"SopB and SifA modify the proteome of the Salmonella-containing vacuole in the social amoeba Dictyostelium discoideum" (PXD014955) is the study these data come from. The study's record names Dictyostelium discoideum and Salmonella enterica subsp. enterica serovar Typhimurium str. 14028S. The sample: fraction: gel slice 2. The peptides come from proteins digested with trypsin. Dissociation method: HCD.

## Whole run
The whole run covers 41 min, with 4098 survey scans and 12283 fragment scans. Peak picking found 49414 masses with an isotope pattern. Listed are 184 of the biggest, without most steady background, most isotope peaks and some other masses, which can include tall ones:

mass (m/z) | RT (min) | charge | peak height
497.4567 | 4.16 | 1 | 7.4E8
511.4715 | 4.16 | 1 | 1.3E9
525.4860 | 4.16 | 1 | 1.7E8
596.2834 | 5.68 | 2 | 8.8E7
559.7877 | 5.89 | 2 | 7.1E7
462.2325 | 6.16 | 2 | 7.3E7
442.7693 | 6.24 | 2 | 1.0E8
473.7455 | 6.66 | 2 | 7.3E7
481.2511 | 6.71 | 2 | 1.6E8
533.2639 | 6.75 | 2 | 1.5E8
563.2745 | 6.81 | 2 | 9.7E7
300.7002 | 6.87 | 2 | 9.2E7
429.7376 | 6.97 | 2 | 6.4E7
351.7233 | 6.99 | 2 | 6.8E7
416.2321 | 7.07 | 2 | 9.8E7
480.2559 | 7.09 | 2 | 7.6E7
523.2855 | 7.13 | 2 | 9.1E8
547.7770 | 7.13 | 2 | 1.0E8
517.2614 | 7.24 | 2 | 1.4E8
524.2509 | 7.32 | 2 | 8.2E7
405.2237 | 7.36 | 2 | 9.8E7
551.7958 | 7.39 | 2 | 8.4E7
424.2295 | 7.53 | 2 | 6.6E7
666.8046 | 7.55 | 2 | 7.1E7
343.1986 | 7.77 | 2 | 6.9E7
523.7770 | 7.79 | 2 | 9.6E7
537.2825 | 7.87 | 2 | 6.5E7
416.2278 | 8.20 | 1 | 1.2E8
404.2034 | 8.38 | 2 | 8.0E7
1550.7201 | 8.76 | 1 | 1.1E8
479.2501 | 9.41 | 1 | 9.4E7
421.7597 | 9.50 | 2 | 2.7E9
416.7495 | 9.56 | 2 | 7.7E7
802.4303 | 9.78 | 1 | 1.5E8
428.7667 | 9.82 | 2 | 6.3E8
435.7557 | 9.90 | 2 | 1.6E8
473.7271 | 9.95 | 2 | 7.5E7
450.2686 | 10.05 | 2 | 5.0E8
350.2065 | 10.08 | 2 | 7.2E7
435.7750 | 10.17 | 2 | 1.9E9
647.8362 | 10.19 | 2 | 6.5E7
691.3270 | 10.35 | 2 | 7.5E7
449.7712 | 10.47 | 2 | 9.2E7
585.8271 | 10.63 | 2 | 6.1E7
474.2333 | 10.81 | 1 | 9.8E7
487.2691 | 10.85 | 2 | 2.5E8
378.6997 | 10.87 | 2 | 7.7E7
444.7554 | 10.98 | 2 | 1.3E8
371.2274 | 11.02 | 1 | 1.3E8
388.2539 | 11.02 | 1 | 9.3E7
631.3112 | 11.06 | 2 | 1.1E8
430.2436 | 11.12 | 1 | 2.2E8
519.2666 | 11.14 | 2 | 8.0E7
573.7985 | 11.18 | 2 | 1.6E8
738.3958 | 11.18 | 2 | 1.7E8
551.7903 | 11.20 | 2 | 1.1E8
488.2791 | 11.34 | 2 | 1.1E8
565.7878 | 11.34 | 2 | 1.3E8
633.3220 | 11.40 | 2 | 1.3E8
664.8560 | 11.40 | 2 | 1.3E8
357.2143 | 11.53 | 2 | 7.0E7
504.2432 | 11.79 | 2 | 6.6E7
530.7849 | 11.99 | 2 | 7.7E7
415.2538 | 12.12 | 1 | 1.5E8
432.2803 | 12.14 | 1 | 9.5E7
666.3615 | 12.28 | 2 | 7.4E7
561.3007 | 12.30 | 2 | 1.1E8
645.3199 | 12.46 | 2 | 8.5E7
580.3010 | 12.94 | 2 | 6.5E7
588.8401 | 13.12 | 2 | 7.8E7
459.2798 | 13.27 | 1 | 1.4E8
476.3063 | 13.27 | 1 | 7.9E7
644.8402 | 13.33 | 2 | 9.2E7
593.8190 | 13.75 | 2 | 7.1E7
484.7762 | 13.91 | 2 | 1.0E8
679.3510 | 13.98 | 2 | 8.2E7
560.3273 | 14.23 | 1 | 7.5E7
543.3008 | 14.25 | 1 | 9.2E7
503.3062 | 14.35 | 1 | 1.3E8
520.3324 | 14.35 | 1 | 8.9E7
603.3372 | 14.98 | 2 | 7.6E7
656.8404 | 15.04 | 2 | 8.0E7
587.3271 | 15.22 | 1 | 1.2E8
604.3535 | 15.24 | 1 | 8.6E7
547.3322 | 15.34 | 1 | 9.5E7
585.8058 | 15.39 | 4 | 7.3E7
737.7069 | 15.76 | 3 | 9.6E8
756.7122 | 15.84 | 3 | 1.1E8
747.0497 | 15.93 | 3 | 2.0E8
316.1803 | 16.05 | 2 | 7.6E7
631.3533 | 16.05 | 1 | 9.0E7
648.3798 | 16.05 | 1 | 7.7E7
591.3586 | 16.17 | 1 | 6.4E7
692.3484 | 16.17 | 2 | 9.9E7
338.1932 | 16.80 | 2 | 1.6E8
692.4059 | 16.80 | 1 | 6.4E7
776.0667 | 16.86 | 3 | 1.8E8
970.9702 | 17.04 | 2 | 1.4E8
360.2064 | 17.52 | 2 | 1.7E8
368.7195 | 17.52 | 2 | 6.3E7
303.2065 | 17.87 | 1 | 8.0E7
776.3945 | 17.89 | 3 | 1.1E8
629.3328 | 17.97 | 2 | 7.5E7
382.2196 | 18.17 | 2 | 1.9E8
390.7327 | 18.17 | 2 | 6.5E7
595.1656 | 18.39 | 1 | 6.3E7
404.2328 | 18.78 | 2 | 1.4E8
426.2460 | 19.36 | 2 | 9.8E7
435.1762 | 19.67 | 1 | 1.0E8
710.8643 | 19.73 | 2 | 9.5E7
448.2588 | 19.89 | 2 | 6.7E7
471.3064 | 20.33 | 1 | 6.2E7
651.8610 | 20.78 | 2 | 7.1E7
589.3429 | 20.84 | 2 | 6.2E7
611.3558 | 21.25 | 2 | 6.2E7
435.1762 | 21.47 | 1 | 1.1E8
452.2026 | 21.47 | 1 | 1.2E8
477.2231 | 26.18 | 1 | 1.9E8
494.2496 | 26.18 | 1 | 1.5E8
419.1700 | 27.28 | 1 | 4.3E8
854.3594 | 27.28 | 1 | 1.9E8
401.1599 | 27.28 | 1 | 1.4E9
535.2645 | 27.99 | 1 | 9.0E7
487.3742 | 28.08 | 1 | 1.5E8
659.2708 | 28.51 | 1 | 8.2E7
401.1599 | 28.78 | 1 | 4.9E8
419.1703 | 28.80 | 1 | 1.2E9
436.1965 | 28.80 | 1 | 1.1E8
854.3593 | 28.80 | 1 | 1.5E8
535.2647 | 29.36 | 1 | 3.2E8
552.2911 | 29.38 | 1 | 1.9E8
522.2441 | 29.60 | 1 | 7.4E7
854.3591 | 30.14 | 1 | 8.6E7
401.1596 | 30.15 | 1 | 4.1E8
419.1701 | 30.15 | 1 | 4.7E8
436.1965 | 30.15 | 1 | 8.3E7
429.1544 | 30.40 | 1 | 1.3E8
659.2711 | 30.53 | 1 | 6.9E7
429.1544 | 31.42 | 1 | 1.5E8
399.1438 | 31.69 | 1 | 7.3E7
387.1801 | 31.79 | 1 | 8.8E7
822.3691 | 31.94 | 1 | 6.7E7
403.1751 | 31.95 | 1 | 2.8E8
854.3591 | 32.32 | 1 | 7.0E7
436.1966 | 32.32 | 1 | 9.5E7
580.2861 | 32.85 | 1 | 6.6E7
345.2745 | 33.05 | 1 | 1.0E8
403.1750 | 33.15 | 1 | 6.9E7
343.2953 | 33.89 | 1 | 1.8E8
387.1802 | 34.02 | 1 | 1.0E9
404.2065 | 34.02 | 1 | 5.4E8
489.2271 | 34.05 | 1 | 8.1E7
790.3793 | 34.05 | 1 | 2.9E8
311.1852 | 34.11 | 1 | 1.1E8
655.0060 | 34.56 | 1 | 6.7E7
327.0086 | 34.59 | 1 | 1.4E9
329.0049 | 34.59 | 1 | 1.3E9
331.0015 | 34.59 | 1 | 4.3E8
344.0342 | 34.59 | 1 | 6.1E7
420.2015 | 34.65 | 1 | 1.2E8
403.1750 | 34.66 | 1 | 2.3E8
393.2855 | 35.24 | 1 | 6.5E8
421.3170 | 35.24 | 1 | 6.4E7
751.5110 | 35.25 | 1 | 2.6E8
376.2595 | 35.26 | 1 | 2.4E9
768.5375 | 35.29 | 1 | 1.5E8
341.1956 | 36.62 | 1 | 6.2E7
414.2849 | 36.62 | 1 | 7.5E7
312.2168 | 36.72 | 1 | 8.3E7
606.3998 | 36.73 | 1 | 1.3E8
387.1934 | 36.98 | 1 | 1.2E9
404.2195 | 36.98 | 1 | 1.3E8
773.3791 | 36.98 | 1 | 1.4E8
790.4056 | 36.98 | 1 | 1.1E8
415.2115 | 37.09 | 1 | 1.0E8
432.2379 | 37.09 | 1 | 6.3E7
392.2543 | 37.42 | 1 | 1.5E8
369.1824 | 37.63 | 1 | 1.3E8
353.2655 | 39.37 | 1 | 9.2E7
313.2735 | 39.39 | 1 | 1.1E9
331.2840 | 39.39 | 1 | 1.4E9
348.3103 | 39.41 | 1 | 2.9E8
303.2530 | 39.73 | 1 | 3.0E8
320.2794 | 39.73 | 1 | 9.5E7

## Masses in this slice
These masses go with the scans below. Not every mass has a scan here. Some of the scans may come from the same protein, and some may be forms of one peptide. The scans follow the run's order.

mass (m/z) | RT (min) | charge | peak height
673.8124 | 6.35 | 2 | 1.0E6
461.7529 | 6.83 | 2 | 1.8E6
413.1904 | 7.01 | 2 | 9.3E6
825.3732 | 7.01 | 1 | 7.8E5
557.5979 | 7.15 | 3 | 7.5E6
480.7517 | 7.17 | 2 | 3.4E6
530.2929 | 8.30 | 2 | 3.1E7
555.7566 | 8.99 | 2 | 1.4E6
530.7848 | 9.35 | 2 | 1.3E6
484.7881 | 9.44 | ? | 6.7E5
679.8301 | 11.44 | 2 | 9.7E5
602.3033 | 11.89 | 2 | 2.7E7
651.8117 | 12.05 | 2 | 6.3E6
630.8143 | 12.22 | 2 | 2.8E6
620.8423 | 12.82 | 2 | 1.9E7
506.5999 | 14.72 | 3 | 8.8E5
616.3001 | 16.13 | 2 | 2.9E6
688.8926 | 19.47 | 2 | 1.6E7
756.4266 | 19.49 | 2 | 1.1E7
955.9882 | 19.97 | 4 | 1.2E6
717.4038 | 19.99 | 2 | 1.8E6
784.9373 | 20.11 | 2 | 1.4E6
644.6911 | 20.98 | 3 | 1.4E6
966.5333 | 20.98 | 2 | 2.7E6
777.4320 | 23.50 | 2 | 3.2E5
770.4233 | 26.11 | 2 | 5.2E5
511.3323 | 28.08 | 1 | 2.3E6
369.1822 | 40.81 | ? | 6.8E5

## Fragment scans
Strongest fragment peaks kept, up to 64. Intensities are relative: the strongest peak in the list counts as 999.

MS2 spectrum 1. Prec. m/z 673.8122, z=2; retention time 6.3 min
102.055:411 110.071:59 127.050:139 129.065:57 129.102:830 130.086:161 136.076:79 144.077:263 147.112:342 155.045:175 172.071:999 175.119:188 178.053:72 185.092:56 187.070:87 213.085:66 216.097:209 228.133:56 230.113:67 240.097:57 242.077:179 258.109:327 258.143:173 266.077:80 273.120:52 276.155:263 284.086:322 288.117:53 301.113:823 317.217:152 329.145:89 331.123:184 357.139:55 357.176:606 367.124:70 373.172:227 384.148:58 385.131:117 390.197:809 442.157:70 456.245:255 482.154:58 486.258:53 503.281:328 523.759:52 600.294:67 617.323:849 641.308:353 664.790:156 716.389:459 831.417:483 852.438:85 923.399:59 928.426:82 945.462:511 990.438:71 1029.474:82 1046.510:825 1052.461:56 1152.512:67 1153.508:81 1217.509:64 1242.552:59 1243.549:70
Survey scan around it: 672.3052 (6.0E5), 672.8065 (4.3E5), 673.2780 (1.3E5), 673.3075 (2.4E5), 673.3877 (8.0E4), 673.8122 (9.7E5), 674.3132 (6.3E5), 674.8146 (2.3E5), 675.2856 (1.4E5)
Ion assignments: 147.112 -> y1, 276.155 -> y2, 390.197 -> y3, 503.281 -> y4, 617.323 -> y5, 716.389 -> y6, 831.417 -> y7, 945.462 -> y8, 1046.510 -> y9, 523.759 -> y9 2+, 172.071 -> b2, 301.113 -> b3, 129.102 -> y1-H2O, 130.086 -> y1-NH3, 258.143 -> y2-H2O, 373.172 -> y3-NH3, 486.258 -> y4-NH3, 600.294 -> y5-NH3, 928.426 -> y8-NH3, 1029.474 -> y9-NH3, 155.045 -> b2-NH3, 284.086 -> b3-NH3, 384.148 -> b4-H2O, 385.131 -> b4-NH3, 144.077 -> a2, 273.120 -> a3, 187.070 -> internal-GE, 216.097 -> internal-TN, 228.133 -> internal-NI, 288.117 -> internal-GET, 329.145 -> internal-NDV, 331.123 -> internal-TND, 357.176 -> internal-INE, 102.055 -> Imm-E
Ranked matches:
  NGETNDVNINEK, 99%
Source protein: Multifunctional protein pyr1-3 (pyr1-3, P20054)

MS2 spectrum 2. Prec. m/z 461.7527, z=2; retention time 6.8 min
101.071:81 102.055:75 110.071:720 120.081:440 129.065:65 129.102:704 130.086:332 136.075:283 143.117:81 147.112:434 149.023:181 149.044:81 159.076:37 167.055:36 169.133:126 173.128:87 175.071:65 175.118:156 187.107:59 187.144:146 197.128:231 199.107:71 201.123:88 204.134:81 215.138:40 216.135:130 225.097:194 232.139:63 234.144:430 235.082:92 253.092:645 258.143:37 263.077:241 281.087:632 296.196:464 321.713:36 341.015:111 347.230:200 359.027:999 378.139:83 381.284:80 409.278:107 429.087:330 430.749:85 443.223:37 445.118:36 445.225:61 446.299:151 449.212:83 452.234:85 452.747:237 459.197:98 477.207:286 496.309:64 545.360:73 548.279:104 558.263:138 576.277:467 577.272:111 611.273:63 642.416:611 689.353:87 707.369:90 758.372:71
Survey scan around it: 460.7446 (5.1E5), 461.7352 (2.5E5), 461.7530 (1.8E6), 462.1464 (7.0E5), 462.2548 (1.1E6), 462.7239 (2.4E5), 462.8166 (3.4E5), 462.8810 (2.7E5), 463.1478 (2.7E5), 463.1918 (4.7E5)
Ion assignments: 147.112 -> y1, 234.144 -> y2, 347.230 -> y3, 446.299 -> y4, 545.360 -> y5, 642.416 -> y6, 321.713 -> y6 2+, 281.087 -> b2, 378.139 -> b3, 477.207 -> b4, 576.277 -> b5, 689.353 -> b6, 129.102 -> y1-H2O, 130.086 -> y1-NH3, 216.135 -> y2-H2O, 215.138 -> y4-NH3 2+, 263.077 -> b2-H2O, 459.197 -> b4-H2O, 558.263 -> b5-H2O, 758.372 -> b7-H2O, 253.092 -> a2, 449.212 -> a4, 548.279 -> a5, 452.747 -> p-H2O 2+, 169.133 -> internal-PV-CO, 173.128 -> internal-IS-CO, 197.128 -> internal-PV, 201.123 -> internal-IS, 296.196 -> internal-PVV, 409.278 -> internal-PVVI, 496.309 -> internal-PVVIS, 110.071 -> Imm-H
Ranked matches:
  (+27.99)-DHPVVISK, 85%
Source protein: Multifunctional protein pyr1-3 (pyr1-3, P20054)

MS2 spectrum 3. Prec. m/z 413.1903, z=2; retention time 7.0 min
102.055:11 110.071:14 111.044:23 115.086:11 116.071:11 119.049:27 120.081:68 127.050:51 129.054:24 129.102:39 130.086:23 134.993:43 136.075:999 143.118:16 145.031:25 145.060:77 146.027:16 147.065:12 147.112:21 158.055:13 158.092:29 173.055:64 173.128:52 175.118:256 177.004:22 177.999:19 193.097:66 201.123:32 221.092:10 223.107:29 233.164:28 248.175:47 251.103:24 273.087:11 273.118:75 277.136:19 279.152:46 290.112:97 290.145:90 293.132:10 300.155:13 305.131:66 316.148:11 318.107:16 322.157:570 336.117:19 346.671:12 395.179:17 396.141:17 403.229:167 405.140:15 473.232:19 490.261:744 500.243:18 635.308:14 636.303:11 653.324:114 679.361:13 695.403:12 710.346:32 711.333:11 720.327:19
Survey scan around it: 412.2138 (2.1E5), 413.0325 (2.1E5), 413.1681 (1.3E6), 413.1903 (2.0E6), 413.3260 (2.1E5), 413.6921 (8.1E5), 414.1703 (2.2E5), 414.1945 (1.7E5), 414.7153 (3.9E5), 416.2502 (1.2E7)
Ion assignments: 175.118 -> y1, 290.145 -> y2, 403.229 -> y3, 490.261 -> y4, 653.324 -> y5, 710.346 -> y6, 173.055 -> b2, 336.117 -> b3, 158.092 -> y1-NH3, 273.118 -> y2-NH3, 473.232 -> y4-NH3, 635.308 -> y5-H2O, 636.303 -> y5-NH3, 346.671 -> y6-H2O 2+, 318.107 -> b3-H2O, 405.140 -> b4-H2O, 145.060 -> a2, 173.128 -> internal-SI-CO, 193.097 -> internal-GY-CO, 201.123 -> internal-SI, 221.092 -> internal-GY, 223.107 -> internal-YS-CO, 251.103 -> internal-YS, 316.148 -> internal-SID, 136.075 -> Imm-Y
Ranked matches:
  DGYSIDR, 99%
Source protein: Multifunctional protein pyr1-3 (pyr1-3, P20054)

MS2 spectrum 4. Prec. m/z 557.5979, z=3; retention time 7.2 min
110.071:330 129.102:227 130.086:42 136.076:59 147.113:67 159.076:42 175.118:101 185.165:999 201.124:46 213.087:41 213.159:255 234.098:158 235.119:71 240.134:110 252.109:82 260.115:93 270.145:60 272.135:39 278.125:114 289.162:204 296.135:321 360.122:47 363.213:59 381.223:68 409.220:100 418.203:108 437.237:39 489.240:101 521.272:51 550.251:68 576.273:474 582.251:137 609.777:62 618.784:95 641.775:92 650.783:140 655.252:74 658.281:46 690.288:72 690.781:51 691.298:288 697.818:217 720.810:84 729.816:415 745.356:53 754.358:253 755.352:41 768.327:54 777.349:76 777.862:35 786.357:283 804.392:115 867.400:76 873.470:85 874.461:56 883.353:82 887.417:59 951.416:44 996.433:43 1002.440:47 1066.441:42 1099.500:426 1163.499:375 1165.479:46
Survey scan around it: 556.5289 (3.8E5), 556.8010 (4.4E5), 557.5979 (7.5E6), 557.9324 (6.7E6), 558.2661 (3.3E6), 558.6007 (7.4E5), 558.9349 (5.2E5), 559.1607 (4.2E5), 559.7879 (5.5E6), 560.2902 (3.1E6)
Ion assignments: 175.118 -> y1, 289.162 -> y2, 418.203 -> y3, 489.240 -> y4, 576.273 -> y5, 691.298 -> y6, 951.416 -> y8, 1066.441 -> y9, 1163.499 -> y10, 582.251 -> y10 2+, 650.783 -> y11 2+, 729.816 -> y13 2+, 786.357 -> y14 2+, 213.159 -> b2, 867.400 -> b8, 272.135 -> y2-NH3, 887.417 -> y8-CH4SO, 1002.440 -> y9-CH4SO, 1099.500 -> y10-CH4SO, 550.251 -> y10-CH4SO 2+, 618.784 -> y11-CH4SO 2+, 641.775 -> y11-H2O 2+, 697.818 -> y13-CH4SO 2+, 720.810 -> y13-H2O 2+, 754.358 -> y14-CH4SO 2+, 777.349 -> y14-H2O 2+, 185.165 -> a2, 159.076 -> internal-GT, 213.087 -> internal-PD, 235.119 -> internal-HP, 278.125 -> internal-GTH-H2O, 296.135 -> internal-GTH, 360.122 -> internal-PDM(+15.99), 409.220 -> internal-LGTH, 110.071 -> Imm-H
Ranked matches:
  VLGTHPDM(+15.99)IDSAENR, 99%
Source protein: Multifunctional protein pyr1-3 (pyr1-3, P20054)

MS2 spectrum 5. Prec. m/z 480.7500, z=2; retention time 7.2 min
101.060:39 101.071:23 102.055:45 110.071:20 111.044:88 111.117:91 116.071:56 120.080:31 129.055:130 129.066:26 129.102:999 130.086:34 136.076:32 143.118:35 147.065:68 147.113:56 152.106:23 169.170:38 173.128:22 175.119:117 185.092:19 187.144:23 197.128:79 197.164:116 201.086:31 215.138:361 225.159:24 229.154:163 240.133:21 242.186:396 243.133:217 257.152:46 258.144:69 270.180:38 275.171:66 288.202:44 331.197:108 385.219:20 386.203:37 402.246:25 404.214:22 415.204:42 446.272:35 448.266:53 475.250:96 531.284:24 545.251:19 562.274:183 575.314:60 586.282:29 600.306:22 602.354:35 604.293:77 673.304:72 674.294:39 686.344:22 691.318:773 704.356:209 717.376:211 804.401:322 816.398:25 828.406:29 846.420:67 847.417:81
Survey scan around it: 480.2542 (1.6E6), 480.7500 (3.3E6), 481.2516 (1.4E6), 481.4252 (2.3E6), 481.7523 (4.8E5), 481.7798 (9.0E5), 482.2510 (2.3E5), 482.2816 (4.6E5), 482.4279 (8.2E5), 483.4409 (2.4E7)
Ion assignments: 175.119 -> y1, 288.202 -> y2, 402.246 -> y3, 562.274 -> y4, 691.318 -> y5, 804.401 -> y6, 270.180 -> b2, 385.219 -> y3-NH3, 545.251 -> y4-NH3, 674.294 -> y5-NH3, 129.102 -> a1, 242.186 -> a2, 215.138 -> internal-IE-CO, 243.133 -> internal-IE, 102.055 -> Imm-E
Ranked matches:
  (+57.02)-VIEC(+57.02)NLR, 90%
Source protein: Multifunctional protein pyr1-3 (pyr1-3, P20054)

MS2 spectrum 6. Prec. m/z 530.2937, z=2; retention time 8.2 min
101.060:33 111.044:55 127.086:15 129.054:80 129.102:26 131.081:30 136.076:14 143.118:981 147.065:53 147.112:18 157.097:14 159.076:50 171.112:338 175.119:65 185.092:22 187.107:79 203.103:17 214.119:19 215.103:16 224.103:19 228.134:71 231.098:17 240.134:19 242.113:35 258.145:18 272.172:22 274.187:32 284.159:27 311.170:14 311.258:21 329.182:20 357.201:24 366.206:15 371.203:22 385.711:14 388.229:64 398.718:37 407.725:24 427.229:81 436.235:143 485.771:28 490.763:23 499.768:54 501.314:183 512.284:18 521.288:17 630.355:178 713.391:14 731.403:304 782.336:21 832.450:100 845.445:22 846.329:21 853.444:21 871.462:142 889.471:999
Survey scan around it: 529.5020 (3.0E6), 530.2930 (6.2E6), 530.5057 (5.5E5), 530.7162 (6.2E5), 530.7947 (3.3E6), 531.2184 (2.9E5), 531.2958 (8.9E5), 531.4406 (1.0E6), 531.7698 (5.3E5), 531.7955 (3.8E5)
Ion assignments: 175.119 -> y1, 274.187 -> y2, 388.229 -> y3, 501.314 -> y4, 630.355 -> y5, 731.403 -> y6, 366.206 -> y6 2+, 832.450 -> y7, 889.471 -> y8, 171.112 -> b2, 228.134 -> b3, 329.182 -> b4, 371.203 -> y3-NH3, 713.391 -> y6-H2O, 357.201 -> y6-H2O 2+, 407.725 -> y7-H2O 2+, 871.462 -> y8-H2O, 436.235 -> y8-H2O 2+, 485.771 -> y9-H2O 2+, 311.170 -> b4-H2O, 143.118 -> a2, 521.288 -> p-H2O 2+, 129.102 -> internal-VG-CO, 131.081 -> internal-GT-CO, 157.097 -> internal-VG, 159.076 -> internal-GT, 185.092 -> internal-TT-H2O, 203.103 -> internal-TT, 214.119 -> internal-NV, 231.098 -> internal-TE, 240.134 -> internal-VGT-H2O, 258.145 -> internal-VGT
Ranked matches:
  AVGTTELNVR, 99%
Source protein: Multifunctional protein pyr1-3 (pyr1-3, P20054)

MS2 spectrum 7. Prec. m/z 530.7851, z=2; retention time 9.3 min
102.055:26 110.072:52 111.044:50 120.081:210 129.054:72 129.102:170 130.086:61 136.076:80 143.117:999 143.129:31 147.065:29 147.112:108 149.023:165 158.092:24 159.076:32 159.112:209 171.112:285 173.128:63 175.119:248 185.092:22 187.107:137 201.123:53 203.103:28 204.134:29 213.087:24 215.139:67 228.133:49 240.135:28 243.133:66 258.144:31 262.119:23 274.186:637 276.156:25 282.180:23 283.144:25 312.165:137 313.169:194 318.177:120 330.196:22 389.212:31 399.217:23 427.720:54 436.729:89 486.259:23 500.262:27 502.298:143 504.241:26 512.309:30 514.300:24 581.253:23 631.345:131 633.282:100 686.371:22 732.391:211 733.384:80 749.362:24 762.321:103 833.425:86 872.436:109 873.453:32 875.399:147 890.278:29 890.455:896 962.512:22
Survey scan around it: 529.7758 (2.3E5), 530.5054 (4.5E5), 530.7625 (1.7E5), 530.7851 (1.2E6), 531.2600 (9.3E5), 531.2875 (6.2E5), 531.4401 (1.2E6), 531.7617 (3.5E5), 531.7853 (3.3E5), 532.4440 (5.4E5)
Against scan 6, the neutral mass is about 0.98 Da heavier. Recurring here: that scan's b2, b3, y1 and y2. Shifted by that mass: that scan's y3 to 389.212, y4 to 502.298, y5 to 631.345, y6 to 732.391, y7 to 833.425.
Ion assignments: 175.119 -> y1, 274.186 -> y2, 389.212 -> y3, 502.298 -> y4, 631.345 -> y5, 732.391 -> y6, 833.425 -> y7, 890.455 -> y8, 171.112 -> b2, 228.133 -> b3, 158.092 -> y1-NH3, 872.436 -> y8-H2O, 436.729 -> y8-H2O 2+, 486.259 -> y9-H2O 2+, 143.117 -> a2, 159.076 -> internal-GT, 185.092 -> internal-TT-H2O, 203.103 -> internal-TT, 215.139 -> internal-EL-CO, 240.135 -> internal-VGT-H2O, 243.133 -> internal-EL, 258.144 -> internal-VGT, 102.055 -> Imm-E
Ranked matches:
  AVGTTELN(+0.98)VR, 99%
Source protein: Multifunctional protein pyr1-3 (pyr1-3, P20054)

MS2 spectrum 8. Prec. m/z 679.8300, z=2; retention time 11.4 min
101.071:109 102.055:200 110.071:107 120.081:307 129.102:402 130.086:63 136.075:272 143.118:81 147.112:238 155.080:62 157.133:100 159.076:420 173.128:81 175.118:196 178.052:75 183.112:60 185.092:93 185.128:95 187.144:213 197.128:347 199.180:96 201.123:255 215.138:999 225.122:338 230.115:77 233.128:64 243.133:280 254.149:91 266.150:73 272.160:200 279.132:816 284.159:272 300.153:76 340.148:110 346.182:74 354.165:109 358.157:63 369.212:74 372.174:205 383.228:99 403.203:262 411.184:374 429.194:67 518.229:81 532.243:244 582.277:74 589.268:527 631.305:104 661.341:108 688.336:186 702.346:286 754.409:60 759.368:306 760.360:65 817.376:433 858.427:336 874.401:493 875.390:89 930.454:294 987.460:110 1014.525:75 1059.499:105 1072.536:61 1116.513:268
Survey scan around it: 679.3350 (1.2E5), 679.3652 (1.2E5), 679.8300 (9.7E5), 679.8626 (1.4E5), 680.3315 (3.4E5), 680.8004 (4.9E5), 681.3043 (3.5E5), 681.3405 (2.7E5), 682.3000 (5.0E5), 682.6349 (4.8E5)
Ion assignments: 175.118 -> y1, 346.182 -> y3, 518.229 -> y4, 589.268 -> y5, 688.336 -> y6, 759.368 -> y7, 874.401 -> y8, 1116.513 -> y10, 243.133 -> b2, 372.174 -> b3, 429.194 -> y8-NH3 2+, 225.122 -> b2-H2O, 354.165 -> b3-H2O, 582.277 -> b5-H2O, 102.055 -> a1, 215.138 -> a2, 300.153 -> internal-IDA, 340.148 -> internal-EID-H2O, 358.157 -> internal-EID
Ranked matches:
  EIEIDAVAD(+57.02)NGR, 55%
Source protein: Multifunctional protein pyr1-3 (pyr1-3, P20054), if the peptide is right

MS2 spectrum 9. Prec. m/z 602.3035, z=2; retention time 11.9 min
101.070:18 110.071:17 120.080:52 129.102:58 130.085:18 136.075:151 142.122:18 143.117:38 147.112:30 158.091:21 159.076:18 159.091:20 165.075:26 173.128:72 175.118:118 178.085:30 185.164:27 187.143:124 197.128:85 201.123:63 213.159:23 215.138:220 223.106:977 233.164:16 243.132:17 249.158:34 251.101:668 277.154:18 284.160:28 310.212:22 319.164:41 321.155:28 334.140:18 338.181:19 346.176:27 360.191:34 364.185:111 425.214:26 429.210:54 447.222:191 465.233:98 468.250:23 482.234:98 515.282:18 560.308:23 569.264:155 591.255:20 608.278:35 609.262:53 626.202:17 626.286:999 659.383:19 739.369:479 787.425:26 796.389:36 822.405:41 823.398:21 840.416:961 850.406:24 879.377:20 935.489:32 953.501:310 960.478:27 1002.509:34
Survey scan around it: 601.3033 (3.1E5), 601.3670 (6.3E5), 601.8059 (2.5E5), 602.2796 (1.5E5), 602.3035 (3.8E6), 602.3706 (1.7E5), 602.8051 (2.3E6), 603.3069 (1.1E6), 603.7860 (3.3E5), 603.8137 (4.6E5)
Ion assignments: 175.118 -> y1, 338.181 -> y2, 425.214 -> y3, 482.234 -> y4, 569.264 -> y5, 626.286 -> y6, 739.369 -> y7, 840.416 -> y8, 953.501 -> y9, 251.101 -> b2, 364.185 -> b3, 465.233 -> b4, 158.091 -> y1-NH3, 321.155 -> y2-NH3, 608.278 -> y6-H2O, 609.262 -> y6-NH3, 822.405 -> y8-H2O, 823.398 -> y8-NH3, 935.489 -> y9-H2O, 468.250 -> y9-H2O 2+, 346.176 -> b3-H2O, 447.222 -> b4-H2O, 560.308 -> b5-H2O, 223.106 -> a2, 187.143 -> internal-IT-CO, 197.128 -> internal-IT-H2O, 215.138 -> internal-IT, 249.158 -> internal-YI-CO, 277.154 -> internal-YI, 136.075 -> Imm-Y
Ranked matches:
  SYITLGSGSYR, 99%
Source protein: Multifunctional protein pyr1-3 (pyr1-3, P20054)

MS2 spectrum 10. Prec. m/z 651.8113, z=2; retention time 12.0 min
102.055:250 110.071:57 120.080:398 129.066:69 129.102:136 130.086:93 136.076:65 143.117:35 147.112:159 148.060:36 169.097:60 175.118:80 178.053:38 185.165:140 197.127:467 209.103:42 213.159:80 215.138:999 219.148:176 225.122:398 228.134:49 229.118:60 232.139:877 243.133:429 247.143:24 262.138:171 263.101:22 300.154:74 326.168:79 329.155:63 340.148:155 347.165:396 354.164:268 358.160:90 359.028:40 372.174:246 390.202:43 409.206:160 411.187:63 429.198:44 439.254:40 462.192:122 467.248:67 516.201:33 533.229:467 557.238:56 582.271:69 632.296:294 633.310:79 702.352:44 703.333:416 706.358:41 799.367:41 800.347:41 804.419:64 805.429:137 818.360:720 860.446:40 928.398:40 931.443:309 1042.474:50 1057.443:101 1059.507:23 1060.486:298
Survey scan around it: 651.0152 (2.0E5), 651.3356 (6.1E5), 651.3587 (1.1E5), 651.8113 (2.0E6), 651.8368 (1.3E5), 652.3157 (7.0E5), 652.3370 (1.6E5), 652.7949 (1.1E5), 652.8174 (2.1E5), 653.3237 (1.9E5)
Ion assignments: 175.118 -> y1, 232.139 -> y2, 347.165 -> y3, 462.192 -> y4, 533.229 -> y5, 632.296 -> y6, 703.333 -> y7, 818.360 -> y8, 931.443 -> y9, 1060.486 -> y10, 243.133 -> b2, 372.174 -> b3, 329.155 -> y3-H2O, 516.201 -> y5-NH3, 800.347 -> y8-H2O, 1042.474 -> y10-H2O, 225.122 -> b2-H2O, 354.164 -> b3-H2O, 467.248 -> b4-H2O, 582.271 -> b5-H2O, 102.055 -> a1, 215.138 -> a2, 229.118 -> internal-ID, 300.154 -> internal-IDA, 340.148 -> internal-EID-H2O, 358.160 -> internal-EID, 429.198 -> internal-EIDA
Ranked matches:
  EIEIDAVADN(+0.98)GR, 99%
Source protein: Multifunctional protein pyr1-3 (pyr1-3, P20054)

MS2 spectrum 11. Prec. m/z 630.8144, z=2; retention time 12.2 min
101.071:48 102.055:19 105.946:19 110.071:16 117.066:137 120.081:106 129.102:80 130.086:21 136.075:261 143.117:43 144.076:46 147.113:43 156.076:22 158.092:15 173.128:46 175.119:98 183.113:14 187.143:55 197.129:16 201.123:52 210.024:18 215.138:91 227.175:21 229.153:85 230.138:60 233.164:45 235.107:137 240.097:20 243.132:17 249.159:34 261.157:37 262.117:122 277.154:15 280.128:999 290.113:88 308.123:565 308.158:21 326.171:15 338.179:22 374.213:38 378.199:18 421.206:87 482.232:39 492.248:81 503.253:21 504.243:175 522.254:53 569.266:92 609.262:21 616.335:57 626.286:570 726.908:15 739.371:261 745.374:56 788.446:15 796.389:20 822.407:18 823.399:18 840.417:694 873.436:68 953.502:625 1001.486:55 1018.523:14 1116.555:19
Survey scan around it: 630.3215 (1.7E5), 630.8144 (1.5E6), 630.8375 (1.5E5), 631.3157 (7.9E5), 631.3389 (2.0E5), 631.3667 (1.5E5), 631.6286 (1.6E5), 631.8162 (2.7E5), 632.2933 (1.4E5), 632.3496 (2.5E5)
Relative to scan 9, this peptide measures about 57.02 Da heavier. The peaks in common include that scan's y1, y2, y4, y5, y6, y7, y8 and y9. Moved by the same mass: that scan's b2 to 308.123, b3 to 421.206, b4 to 522.254.
Ion assignments: 175.119 -> y1, 338.179 -> y2, 482.232 -> y4, 569.266 -> y5, 626.286 -> y6, 739.371 -> y7, 840.417 -> y8, 953.502 -> y9, 1116.555 -> y10, 308.123 -> b2, 421.206 -> b3, 522.254 -> b4, 158.092 -> y1-NH3, 609.262 -> y6-NH3, 822.407 -> y8-H2O, 290.113 -> b2-H2O, 504.243 -> b4-H2O, 117.066 -> a1, 280.128 -> a2, 187.143 -> internal-IT-CO, 197.129 -> internal-IT-H2O, 215.138 -> internal-IT, 249.159 -> internal-YI-CO, 277.154 -> internal-YI, 378.199 -> internal-YIT, 136.075 -> Imm-Y
Ranked matches:
  (+57.02)-SYITLGSGSYR, 85%
Source protein: Multifunctional protein pyr1-3 (pyr1-3, P20054)

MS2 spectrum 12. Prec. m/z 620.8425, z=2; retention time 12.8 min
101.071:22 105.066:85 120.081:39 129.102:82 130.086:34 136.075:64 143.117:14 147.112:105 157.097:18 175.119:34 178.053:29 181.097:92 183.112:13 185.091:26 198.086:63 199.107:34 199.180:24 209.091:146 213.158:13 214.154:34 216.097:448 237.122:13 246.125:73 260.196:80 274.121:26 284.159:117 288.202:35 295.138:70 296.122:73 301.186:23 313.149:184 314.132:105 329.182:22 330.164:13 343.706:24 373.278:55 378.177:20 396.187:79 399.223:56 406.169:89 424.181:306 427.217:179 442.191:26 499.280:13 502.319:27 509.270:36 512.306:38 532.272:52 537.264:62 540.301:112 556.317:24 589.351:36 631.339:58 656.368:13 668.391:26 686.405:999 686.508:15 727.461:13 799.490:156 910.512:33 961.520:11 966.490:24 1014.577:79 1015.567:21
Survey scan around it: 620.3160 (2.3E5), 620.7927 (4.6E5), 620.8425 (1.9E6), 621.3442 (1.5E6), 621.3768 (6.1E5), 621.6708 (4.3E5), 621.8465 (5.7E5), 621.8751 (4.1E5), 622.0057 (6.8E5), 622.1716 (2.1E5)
Ion assignments: 147.112 -> y1, 260.196 -> y2, 373.278 -> y3, 502.319 -> y4, 589.351 -> y5, 686.405 -> y6, 343.706 -> y6 2+, 799.490 -> y7, 1014.577 -> y9, 556.317 -> y10 2+, 314.132 -> b3, 442.191 -> b4, 129.102 -> y1-H2O, 130.086 -> y1-NH3, 668.391 -> y6-H2O, 910.512 -> y8-NH3, 499.280 -> y9-NH3 2+, 209.091 -> b2-H2O, 296.122 -> b3-H2O, 424.181 -> b4-H2O, 537.264 -> b5-H2O, 199.107 -> a2, 157.097 -> internal-PS-CO, 185.091 -> internal-PS, 198.086 -> internal-SQ-H2O, 216.097 -> internal-SQ, 295.138 -> internal-PSQ-H2O, 313.149 -> internal-PSQ, 329.182 -> internal-SQI, 330.164 -> internal-SEI, 427.217 -> internal-IPSE, 540.301 -> internal-PSEIL, 101.071 -> Imm-Q
Ranked matches:
  EPSQIPSEILK, 99%
Source protein: Multifunctional protein pyr1-3 (pyr1-3, P20054)

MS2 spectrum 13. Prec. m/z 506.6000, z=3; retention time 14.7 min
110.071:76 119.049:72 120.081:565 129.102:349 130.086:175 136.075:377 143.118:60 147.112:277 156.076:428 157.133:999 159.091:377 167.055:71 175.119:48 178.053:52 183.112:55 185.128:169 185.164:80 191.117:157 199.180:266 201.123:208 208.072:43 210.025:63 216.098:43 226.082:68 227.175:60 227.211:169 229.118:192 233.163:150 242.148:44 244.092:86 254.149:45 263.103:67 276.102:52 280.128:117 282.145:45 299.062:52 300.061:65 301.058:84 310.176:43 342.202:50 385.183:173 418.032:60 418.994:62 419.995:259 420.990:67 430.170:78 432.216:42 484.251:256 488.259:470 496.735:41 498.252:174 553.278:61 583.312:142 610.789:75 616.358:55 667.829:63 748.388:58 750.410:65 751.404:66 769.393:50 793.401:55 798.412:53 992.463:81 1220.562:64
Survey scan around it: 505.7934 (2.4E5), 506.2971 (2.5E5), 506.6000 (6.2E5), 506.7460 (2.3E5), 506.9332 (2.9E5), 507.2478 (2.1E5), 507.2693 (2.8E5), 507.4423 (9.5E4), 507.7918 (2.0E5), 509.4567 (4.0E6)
Ion assignments: 147.112 -> y1, 310.176 -> y2, 498.252 -> y4, 748.388 -> y6, 432.216 -> y7 2+, 992.463 -> y8, 496.735 -> y8 2+, 553.278 -> y9 2+, 1220.562 -> y10, 610.789 -> y10 2+, 185.128 -> b2, 129.102 -> y1-H2O, 130.086 -> y1-NH3, 157.133 -> a2, 342.202 -> internal-IID, 110.071 -> Imm-H, 136.075 -> Imm-Y
Ranked matches:
  AIIDLEN(+0.98)HLSTYK, 98%
Source protein: Multifunctional protein pyr1-3 (pyr1-3, P20054)

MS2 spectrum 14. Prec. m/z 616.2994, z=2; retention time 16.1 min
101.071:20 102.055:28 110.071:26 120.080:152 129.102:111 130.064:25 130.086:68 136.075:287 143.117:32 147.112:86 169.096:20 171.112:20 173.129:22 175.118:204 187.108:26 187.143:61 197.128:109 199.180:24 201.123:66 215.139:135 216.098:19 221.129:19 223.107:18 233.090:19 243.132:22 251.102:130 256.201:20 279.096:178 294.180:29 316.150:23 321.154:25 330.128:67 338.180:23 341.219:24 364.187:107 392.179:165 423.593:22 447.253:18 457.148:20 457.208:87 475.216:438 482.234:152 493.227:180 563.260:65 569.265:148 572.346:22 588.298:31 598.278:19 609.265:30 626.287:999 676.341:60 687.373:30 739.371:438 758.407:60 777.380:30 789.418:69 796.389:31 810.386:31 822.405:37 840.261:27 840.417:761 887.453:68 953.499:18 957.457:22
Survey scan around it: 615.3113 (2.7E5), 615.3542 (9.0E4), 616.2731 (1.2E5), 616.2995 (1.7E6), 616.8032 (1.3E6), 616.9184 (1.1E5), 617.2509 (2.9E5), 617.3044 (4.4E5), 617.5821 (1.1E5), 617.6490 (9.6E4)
Relative to scan 9, this peptide measures about 27.99 Da heavier. The peaks in common include scan 9's y1, y2, y4, y5, y6, y7, y8 and y9. Shifted by that mass: that scan's b2 to 279.096, b3 to 392.179, b4 to 493.227.
Ion assignments: 175.118 -> y1, 338.180 -> y2, 482.234 -> y4, 569.265 -> y5, 626.287 -> y6, 739.371 -> y7, 840.417 -> y8, 953.499 -> y9, 279.096 -> b2, 392.179 -> b3, 493.227 -> b4, 321.154 -> y2-NH3, 609.265 -> y6-NH3, 822.405 -> y8-H2O, 475.216 -> b4-H2O, 588.298 -> b5-H2O, 251.102 -> a2, 364.187 -> a3, 143.117 -> internal-LG-CO, 171.112 -> internal-LG, 187.143 -> internal-IT-CO, 197.128 -> internal-IT-H2O, 215.139 -> internal-IT, 136.075 -> Imm-Y
Ranked matches:
  (+27.99)-SYITLGSGSYR, 85%
Source protein: Multifunctional protein pyr1-3 (pyr1-3, P20054)

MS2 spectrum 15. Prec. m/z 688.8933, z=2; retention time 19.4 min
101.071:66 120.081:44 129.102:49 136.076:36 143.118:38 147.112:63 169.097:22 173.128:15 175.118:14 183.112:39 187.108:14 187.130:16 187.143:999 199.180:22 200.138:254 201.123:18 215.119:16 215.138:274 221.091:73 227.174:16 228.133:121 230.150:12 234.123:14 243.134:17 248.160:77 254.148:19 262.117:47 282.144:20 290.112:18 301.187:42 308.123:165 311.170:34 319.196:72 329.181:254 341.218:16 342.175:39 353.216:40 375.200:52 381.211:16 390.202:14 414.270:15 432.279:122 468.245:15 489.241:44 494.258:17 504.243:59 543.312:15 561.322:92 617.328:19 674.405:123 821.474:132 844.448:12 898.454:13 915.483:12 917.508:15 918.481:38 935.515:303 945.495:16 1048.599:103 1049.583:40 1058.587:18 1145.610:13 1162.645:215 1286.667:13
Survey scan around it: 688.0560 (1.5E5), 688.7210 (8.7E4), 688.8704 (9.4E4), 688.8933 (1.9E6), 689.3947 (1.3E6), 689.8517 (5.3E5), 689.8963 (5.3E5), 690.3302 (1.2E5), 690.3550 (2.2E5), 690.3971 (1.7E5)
Ion assignments: 147.112 -> y1, 248.160 -> y2, 319.196 -> y3, 432.279 -> y4, 561.322 -> y5, 674.405 -> y6, 821.474 -> y7, 935.515 -> y8, 1048.599 -> y9, 1162.645 -> y10, 215.138 -> b2, 329.181 -> b3, 945.495 -> b8, 1058.587 -> b9, 129.102 -> y1-H2O, 230.150 -> y2-H2O, 414.270 -> y4-H2O, 543.312 -> y5-H2O, 917.508 -> y8-H2O, 918.481 -> y8-NH3, 1145.610 -> y10-NH3, 311.170 -> b3-H2O, 187.143 -> a2, 301.187 -> a3, 200.138 -> internal-LN-CO, 228.133 -> internal-LN, 234.123 -> internal-NF-CO, 243.134 -> internal-IE, 262.117 -> internal-NF, 341.218 -> internal-LNI, 342.175 -> internal-NIN, 375.200 -> internal-INF, 390.202 -> internal-FIE, 489.241 -> internal-NINF, 504.243 -> internal-NFIE, 120.081 -> Imm-F
Ranked matches:
  TLNINFIELATK, 99%
Source protein: Multifunctional protein pyr1-3 (pyr1-3, P20054)

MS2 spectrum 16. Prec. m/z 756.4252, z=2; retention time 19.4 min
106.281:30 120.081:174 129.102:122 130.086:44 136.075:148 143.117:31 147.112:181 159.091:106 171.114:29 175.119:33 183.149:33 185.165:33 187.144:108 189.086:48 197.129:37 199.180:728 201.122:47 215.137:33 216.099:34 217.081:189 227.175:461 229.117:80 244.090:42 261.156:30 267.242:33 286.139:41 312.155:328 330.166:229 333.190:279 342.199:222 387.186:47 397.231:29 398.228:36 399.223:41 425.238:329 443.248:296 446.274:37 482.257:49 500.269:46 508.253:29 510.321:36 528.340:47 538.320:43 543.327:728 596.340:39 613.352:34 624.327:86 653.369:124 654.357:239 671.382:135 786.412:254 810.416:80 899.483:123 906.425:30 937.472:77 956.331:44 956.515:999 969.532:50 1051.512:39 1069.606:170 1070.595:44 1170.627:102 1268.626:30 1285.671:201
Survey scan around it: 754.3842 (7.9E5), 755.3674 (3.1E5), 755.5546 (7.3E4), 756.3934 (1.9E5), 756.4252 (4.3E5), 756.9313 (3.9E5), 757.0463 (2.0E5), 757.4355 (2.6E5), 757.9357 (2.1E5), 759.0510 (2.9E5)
Ion assignments: 147.112 -> y1, 333.190 -> y2, 446.274 -> y3, 543.327 -> y4, 671.382 -> y5, 786.412 -> y6, 899.483 -> y7, 956.515 -> y8, 1069.606 -> y9, 1285.671 -> y11, 227.175 -> b2, 342.199 -> b3, 443.248 -> b4, 613.352 -> b6, 969.532 -> b9, 129.102 -> y1-H2O, 130.086 -> y1-NH3, 654.357 -> y5-NH3, 425.238 -> b4-H2O, 538.320 -> b5-H2O, 199.180 -> a2, 143.117 -> internal-IG-CO, 171.114 -> internal-IG, 187.144 -> internal-TI-CO, 189.086 -> internal-DT-CO, 197.129 -> internal-TI-H2O, 201.122 -> internal-LD-CO, 215.137 -> internal-TI, 216.099 -> internal-DQ-CO, 217.081 -> internal-DT, 229.117 -> internal-LD, 244.090 -> internal-DQ, 286.139 -> internal-GID, 312.155 -> internal-LDT-H2O, 330.166 -> internal-LDT, 387.186 -> internal-DTIG, 399.223 -> internal-IGID, 159.091 -> Imm-W
Ranked matches:
  LLDTIGIDQPLWK, 99%
Source protein: Multifunctional protein pyr1-3 (pyr1-3, P20054)

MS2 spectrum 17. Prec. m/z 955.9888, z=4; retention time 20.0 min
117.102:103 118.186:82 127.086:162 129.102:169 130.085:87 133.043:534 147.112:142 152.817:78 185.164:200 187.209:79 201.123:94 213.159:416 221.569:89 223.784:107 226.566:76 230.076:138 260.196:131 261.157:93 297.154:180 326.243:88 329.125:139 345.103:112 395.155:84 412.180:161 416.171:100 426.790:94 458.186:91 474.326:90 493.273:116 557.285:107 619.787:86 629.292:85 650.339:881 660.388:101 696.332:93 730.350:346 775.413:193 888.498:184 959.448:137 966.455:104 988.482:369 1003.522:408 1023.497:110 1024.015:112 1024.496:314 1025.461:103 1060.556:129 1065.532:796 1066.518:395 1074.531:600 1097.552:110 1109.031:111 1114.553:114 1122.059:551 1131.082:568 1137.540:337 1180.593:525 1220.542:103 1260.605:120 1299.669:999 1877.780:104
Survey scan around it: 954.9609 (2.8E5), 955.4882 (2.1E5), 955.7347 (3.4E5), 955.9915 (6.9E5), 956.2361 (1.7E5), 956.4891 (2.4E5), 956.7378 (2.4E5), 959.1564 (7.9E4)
Ion assignments: 147.112 -> y1, 260.196 -> y2, 474.326 -> y4, 660.388 -> y6, 775.413 -> y7, 888.498 -> y8, 1003.522 -> y9, 1299.669 -> y12, 650.339 -> y12 2+, 730.350 -> y13 2+, 213.159 -> b2, 326.243 -> b3, 988.482 -> b19 2+, 1024.015 -> b20 2+, 1074.531 -> b21 2+, 1131.082 -> b22 2+, 1180.593 -> b23 2+, 1260.605 -> b24 2+, 129.102 -> y1-H2O, 130.085 -> y1-NH3, 1114.553 -> y10-NH3, 557.285 -> y10-H2O 2+, 1065.532 -> b21-H2O 2+, 1122.059 -> b22-H2O 2+, 185.164 -> a2, 201.123 -> internal-IS, 261.157 -> internal-LF, 297.154 -> internal-PAQ, 329.125 -> internal-C(+57.02)PA, 412.180 -> internal-PAQD, 133.043 -> Imm-C(cam)
Ranked matches:
  IVLFAISEHVENAGVHSGDATIVC(+57.02)PAQDLDDATILK isolated at M+2, 90%
Source protein: Multifunctional protein pyr1-3 (pyr1-3, P20054)

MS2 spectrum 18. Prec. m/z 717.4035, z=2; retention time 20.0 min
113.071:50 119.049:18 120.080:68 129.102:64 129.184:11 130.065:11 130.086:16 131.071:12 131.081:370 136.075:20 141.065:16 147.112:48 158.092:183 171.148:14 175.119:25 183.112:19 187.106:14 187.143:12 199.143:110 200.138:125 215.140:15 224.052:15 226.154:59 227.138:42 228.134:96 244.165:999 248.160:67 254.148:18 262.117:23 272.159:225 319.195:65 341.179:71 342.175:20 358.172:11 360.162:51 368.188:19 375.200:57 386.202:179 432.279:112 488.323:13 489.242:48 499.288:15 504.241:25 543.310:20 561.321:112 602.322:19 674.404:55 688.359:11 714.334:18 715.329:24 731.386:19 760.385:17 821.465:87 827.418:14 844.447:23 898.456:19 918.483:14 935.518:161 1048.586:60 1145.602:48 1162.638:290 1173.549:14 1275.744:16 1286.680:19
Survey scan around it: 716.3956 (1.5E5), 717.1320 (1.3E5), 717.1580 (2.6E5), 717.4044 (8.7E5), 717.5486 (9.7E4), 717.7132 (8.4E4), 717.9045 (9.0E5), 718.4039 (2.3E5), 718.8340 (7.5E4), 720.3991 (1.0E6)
Relative to scan 15, this peptide measures about 57.02 Da heavier. Shared peaks include scan 15's y3, y4, y5, y6, y7, y8, y9 and y10. Moved by the same mass: scan 15's b2 to 272.159, b3 to 386.202.
Ion assignments: 147.112 -> y1, 248.160 -> y2, 319.195 -> y3, 432.279 -> y4, 561.321 -> y5, 674.404 -> y6, 821.465 -> y7, 935.518 -> y8, 1048.586 -> y9, 1162.638 -> y10, 272.159 -> b2, 386.202 -> b3, 499.288 -> b4, 760.385 -> b6, 129.102 -> y1-H2O, 130.086 -> y1-NH3, 543.310 -> y5-H2O, 918.483 -> y8-NH3, 1145.602 -> y10-NH3, 254.148 -> b2-H2O, 368.188 -> b3-H2O, 131.081 -> a1, 244.165 -> a2, 200.138 -> internal-LN-CO, 228.134 -> internal-LN, 262.117 -> internal-NF, 342.175 -> internal-NIN, 375.200 -> internal-INF, 489.242 -> internal-NINF, 504.241 -> internal-NFIE, 120.080 -> Imm-F
Ranked matches:
  (+57.02)-TLNINFIELATK, 65%
Source protein: Multifunctional protein pyr1-3 (pyr1-3, P20054), if the peptide is right

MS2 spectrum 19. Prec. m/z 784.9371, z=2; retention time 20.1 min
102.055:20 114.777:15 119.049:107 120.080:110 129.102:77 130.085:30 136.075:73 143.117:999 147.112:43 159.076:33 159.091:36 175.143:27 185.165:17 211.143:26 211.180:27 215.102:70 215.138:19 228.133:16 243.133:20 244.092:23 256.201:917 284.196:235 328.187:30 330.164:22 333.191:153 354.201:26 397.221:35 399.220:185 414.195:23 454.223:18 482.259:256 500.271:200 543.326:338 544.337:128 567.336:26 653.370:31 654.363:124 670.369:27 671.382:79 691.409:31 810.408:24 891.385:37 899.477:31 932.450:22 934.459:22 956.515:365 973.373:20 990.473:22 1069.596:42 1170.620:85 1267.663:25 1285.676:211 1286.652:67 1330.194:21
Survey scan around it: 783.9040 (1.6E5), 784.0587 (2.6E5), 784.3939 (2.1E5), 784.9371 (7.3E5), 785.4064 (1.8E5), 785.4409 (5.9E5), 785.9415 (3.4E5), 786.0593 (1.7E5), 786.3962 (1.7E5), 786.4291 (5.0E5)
Against scan 16, the neutral mass is about 57.02 Da heavier. Recurring here: scan 16's y1, y2, y4, y5, y8, y9 and y11. Shifted by that mass: that scan's b2 to 284.196, b3 to 399.220, b4 to 500.271, b6 to 670.369.
Ion assignments: 147.112 -> y1, 333.191 -> y2, 543.326 -> y4, 671.382 -> y5, 956.515 -> y8, 1069.596 -> y9, 1285.676 -> y11, 284.196 -> b2, 399.220 -> b3, 500.271 -> b4, 670.369 -> b6, 129.102 -> y1-H2O, 130.085 -> y1-NH3, 654.363 -> y5-NH3, 1267.663 -> y11-H2O, 482.259 -> b4-H2O, 143.117 -> a1, 256.201 -> a2, 211.143 -> internal-PL, 215.138 -> internal-TI, 244.092 -> internal-DQ, 330.164 -> internal-LDT, 397.221 -> internal-PLW, 414.195 -> internal-GIDQ, 159.091 -> Imm-W
Ranked matches:
  (+57.02)-LLDTIGIDQPLWK, 70%
Source protein: Multifunctional protein pyr1-3 (pyr1-3, P20054), if the peptide is right

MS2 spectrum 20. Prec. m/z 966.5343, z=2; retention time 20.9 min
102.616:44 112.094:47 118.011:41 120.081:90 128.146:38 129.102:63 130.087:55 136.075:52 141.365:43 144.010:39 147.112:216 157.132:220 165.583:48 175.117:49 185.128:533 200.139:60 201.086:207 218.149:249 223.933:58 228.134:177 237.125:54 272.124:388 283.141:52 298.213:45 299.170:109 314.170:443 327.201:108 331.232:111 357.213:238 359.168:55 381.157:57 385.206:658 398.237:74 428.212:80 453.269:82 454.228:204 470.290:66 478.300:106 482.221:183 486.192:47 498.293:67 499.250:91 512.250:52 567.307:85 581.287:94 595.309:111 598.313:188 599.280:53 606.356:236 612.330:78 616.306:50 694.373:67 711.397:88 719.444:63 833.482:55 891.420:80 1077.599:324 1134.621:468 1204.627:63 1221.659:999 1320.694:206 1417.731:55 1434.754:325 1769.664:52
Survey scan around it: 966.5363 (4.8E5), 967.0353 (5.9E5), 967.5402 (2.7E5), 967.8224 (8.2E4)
Ion assignments: 147.112 -> y1, 218.149 -> y2, 331.232 -> y3, 478.300 -> y4, 606.356 -> y5, 719.444 -> y6, 833.482 -> y7, 1077.599 -> y9, 1134.621 -> y10, 1221.659 -> y11, 1434.754 -> y13, 185.128 -> b2, 314.170 -> b3, 385.206 -> b4, 498.293 -> b5, 612.330 -> b6, 711.397 -> b7, 129.102 -> y1-H2O, 130.087 -> y1-NH3, 200.139 -> y2-H2O, 1204.627 -> y11-NH3, 1417.731 -> y13-NH3, 595.309 -> b6-NH3, 694.373 -> b7-NH3, 157.132 -> a2, 357.213 -> a4, 201.086 -> internal-AE, 228.134 -> internal-LN, 272.124 -> internal-AEA, 299.170 -> internal-ALN, 327.201 -> internal-LNV, 359.168 -> internal-PFN, 398.237 -> internal-ALNV, 428.212 -> internal-EALN, 120.081 -> Imm-F
Ranked matches:
  IAEALNVSGPFNIQFIAK, 99%
Source protein: Multifunctional protein pyr1-3 (pyr1-3, P20054)

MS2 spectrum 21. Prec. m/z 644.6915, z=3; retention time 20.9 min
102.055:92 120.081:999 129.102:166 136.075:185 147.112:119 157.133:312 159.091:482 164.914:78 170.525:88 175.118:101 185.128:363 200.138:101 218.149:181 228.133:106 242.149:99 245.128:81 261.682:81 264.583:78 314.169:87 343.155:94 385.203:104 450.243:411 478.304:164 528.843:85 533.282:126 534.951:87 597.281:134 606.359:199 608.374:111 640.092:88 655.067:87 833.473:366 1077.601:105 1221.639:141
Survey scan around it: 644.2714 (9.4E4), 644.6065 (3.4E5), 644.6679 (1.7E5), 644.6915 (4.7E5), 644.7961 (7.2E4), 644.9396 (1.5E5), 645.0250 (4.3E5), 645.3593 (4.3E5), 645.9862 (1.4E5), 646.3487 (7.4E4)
The same neutral mass as scan 20, at another charge and at about the same time. Recurring here: that scan's b4, y1, y2, y4, y5, y7, y9 and y11.
Ion assignments: 147.112 -> y1, 218.149 -> y2, 478.304 -> y4, 606.359 -> y5, 833.473 -> y7, 1077.601 -> y9, 1221.639 -> y11, 185.128 -> b2, 314.169 -> b3, 385.203 -> b4, 129.102 -> y1-H2O, 200.138 -> y2-H2O, 157.133 -> a2, 228.133 -> internal-LN, 242.149 -> internal-IQ, 245.128 -> internal-PF, 102.055 -> Imm-E, 120.081 -> Imm-F
Ranked matches:
  IAEALNVSGPFNIQFIAK, 99%
Source protein: Multifunctional protein pyr1-3 (pyr1-3, P20054)

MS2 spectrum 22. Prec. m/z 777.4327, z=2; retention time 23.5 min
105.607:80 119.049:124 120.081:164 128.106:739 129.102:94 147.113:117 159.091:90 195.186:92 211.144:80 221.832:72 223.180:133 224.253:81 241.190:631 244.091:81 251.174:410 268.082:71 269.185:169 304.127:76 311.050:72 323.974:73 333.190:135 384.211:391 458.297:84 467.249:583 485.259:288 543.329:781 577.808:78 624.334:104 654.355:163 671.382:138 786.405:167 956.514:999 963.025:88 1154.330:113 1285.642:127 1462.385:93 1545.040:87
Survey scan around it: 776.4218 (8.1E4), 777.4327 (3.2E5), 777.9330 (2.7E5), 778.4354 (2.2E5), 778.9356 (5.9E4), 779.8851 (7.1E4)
Relative to scan 16, this peptide measures about 42.01 Da heavier. Recurring here: that scan's y1, y2, y4, y5, y6 and y8. Shifted by that mass: scan 16's b2 to 269.185, b3 to 384.211, b4 to 485.259.
Ion assignments: 147.113 -> y1, 333.190 -> y2, 543.329 -> y4, 671.382 -> y5, 786.405 -> y6, 956.514 -> y8, 269.185 -> b2, 384.211 -> b3, 485.259 -> b4, 129.102 -> y1-H2O, 654.355 -> y5-NH3, 251.174 -> b2-H2O, 467.249 -> b4-H2O, 128.106 -> a1, 241.190 -> a2, 211.144 -> internal-PL, 244.091 -> internal-DQ, 159.091 -> Imm-W
Ranked matches:
  (+42.01)-LLDTIGIDQPLWK, 90%
Source protein: Multifunctional protein pyr1-3 (pyr1-3, P20054)

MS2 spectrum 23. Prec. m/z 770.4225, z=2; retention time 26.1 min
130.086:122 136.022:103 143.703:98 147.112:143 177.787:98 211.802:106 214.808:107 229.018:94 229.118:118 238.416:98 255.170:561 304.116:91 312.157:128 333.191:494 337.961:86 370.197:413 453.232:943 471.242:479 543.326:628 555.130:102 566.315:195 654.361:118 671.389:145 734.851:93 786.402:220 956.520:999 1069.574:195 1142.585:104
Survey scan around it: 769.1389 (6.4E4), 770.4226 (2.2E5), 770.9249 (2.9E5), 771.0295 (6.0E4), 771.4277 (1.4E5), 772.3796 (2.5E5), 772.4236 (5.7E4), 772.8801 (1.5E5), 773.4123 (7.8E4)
Relative to scan 16, the neutral mass is about 27.99 Da heavier. The peaks in common include that scan's y1, y2, y4, y5, y6 and y8. Shifted by that mass: that scan's b2 to 255.170, b3 to 370.197, b4 to 471.242.
Ion assignments: 147.112 -> y1, 333.191 -> y2, 543.326 -> y4, 671.389 -> y5, 786.402 -> y6, 956.520 -> y8, 255.170 -> b2, 370.197 -> b3, 471.242 -> b4, 130.086 -> y1-NH3, 654.361 -> y5-NH3, 453.232 -> b4-H2O, 566.315 -> b5-H2O, 229.118 -> internal-LD
Ranked matches:
  (+27.99)-LLDTIGIDQPLWK, 90%
Source protein: Multifunctional protein pyr1-3 (pyr1-3, P20054)

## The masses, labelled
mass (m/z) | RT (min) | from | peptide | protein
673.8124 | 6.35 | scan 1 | NGETNDVNINEK | pyr1-3
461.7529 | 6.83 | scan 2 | (+27.99)-DHPVVISK | pyr1-3
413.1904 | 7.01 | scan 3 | DGYSIDR | pyr1-3
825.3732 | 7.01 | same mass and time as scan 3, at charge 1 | DGYSIDR | pyr1-3
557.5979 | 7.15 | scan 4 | VLGTHPDM(+15.99)IDSAENR | pyr1-3
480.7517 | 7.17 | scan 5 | (+57.02)-VIEC(+57.02)NLR | pyr1-3
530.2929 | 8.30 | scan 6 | AVGTTELNVR | pyr1-3
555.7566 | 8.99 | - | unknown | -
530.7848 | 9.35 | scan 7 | AVGTTELN(+0.98)VR | pyr1-3
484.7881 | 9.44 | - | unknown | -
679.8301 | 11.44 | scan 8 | EIEIDAVAD(+57.02)NGR (uncertain) | pyr1-3, if the peptide is right
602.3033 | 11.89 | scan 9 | SYITLGSGSYR | pyr1-3
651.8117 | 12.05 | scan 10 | EIEIDAVADN(+0.98)GR | pyr1-3
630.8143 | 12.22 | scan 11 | (+57.02)-SYITLGSGSYR | pyr1-3
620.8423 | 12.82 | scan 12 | EPSQIPSEILK | pyr1-3
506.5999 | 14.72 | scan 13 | AIIDLEN(+0.98)HLSTYK | pyr1-3
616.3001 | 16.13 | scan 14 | (+27.99)-SYITLGSGSYR | pyr1-3
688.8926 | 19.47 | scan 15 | TLNINFIELATK | pyr1-3
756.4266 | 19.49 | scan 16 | LLDTIGIDQPLWK | pyr1-3
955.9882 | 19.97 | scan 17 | IVLFAISEHVENAGVHSGDATIVC(+57.02)PAQDLDDATILK isolated at M+2 | pyr1-3
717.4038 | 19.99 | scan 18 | (+57.02)-TLNINFIELATK (uncertain) | pyr1-3, if the peptide is right
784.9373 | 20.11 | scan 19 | (+57.02)-LLDTIGIDQPLWK (uncertain) | pyr1-3, if the peptide is right
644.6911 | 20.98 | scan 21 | IAEALNVSGPFNIQFIAK | pyr1-3
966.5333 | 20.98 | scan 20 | IAEALNVSGPFNIQFIAK | pyr1-3
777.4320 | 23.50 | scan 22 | (+42.01)-LLDTIGIDQPLWK | pyr1-3
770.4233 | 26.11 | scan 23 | (+27.99)-LLDTIGIDQPLWK | pyr1-3
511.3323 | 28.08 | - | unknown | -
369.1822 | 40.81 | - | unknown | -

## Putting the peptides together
- Scans 1, 2, 3, 4, 5, 6, 7, 9, 10, 11, 12, 13, 14, 15, 16, 17, 20, 21, 22 and 23: 14 peptides of Multifunctional protein pyr1-3 (pyr1-3, P20054). These scans cover residues 832-838, 855-878, 893-902, 936-958, 1051-1065, 1071-1083, 1137-1144, 1151-1198, 1206-1223, 1229-1235 and 1246-1257 of its 2225 residues. Scans 8, 18 and 19 may belong here too.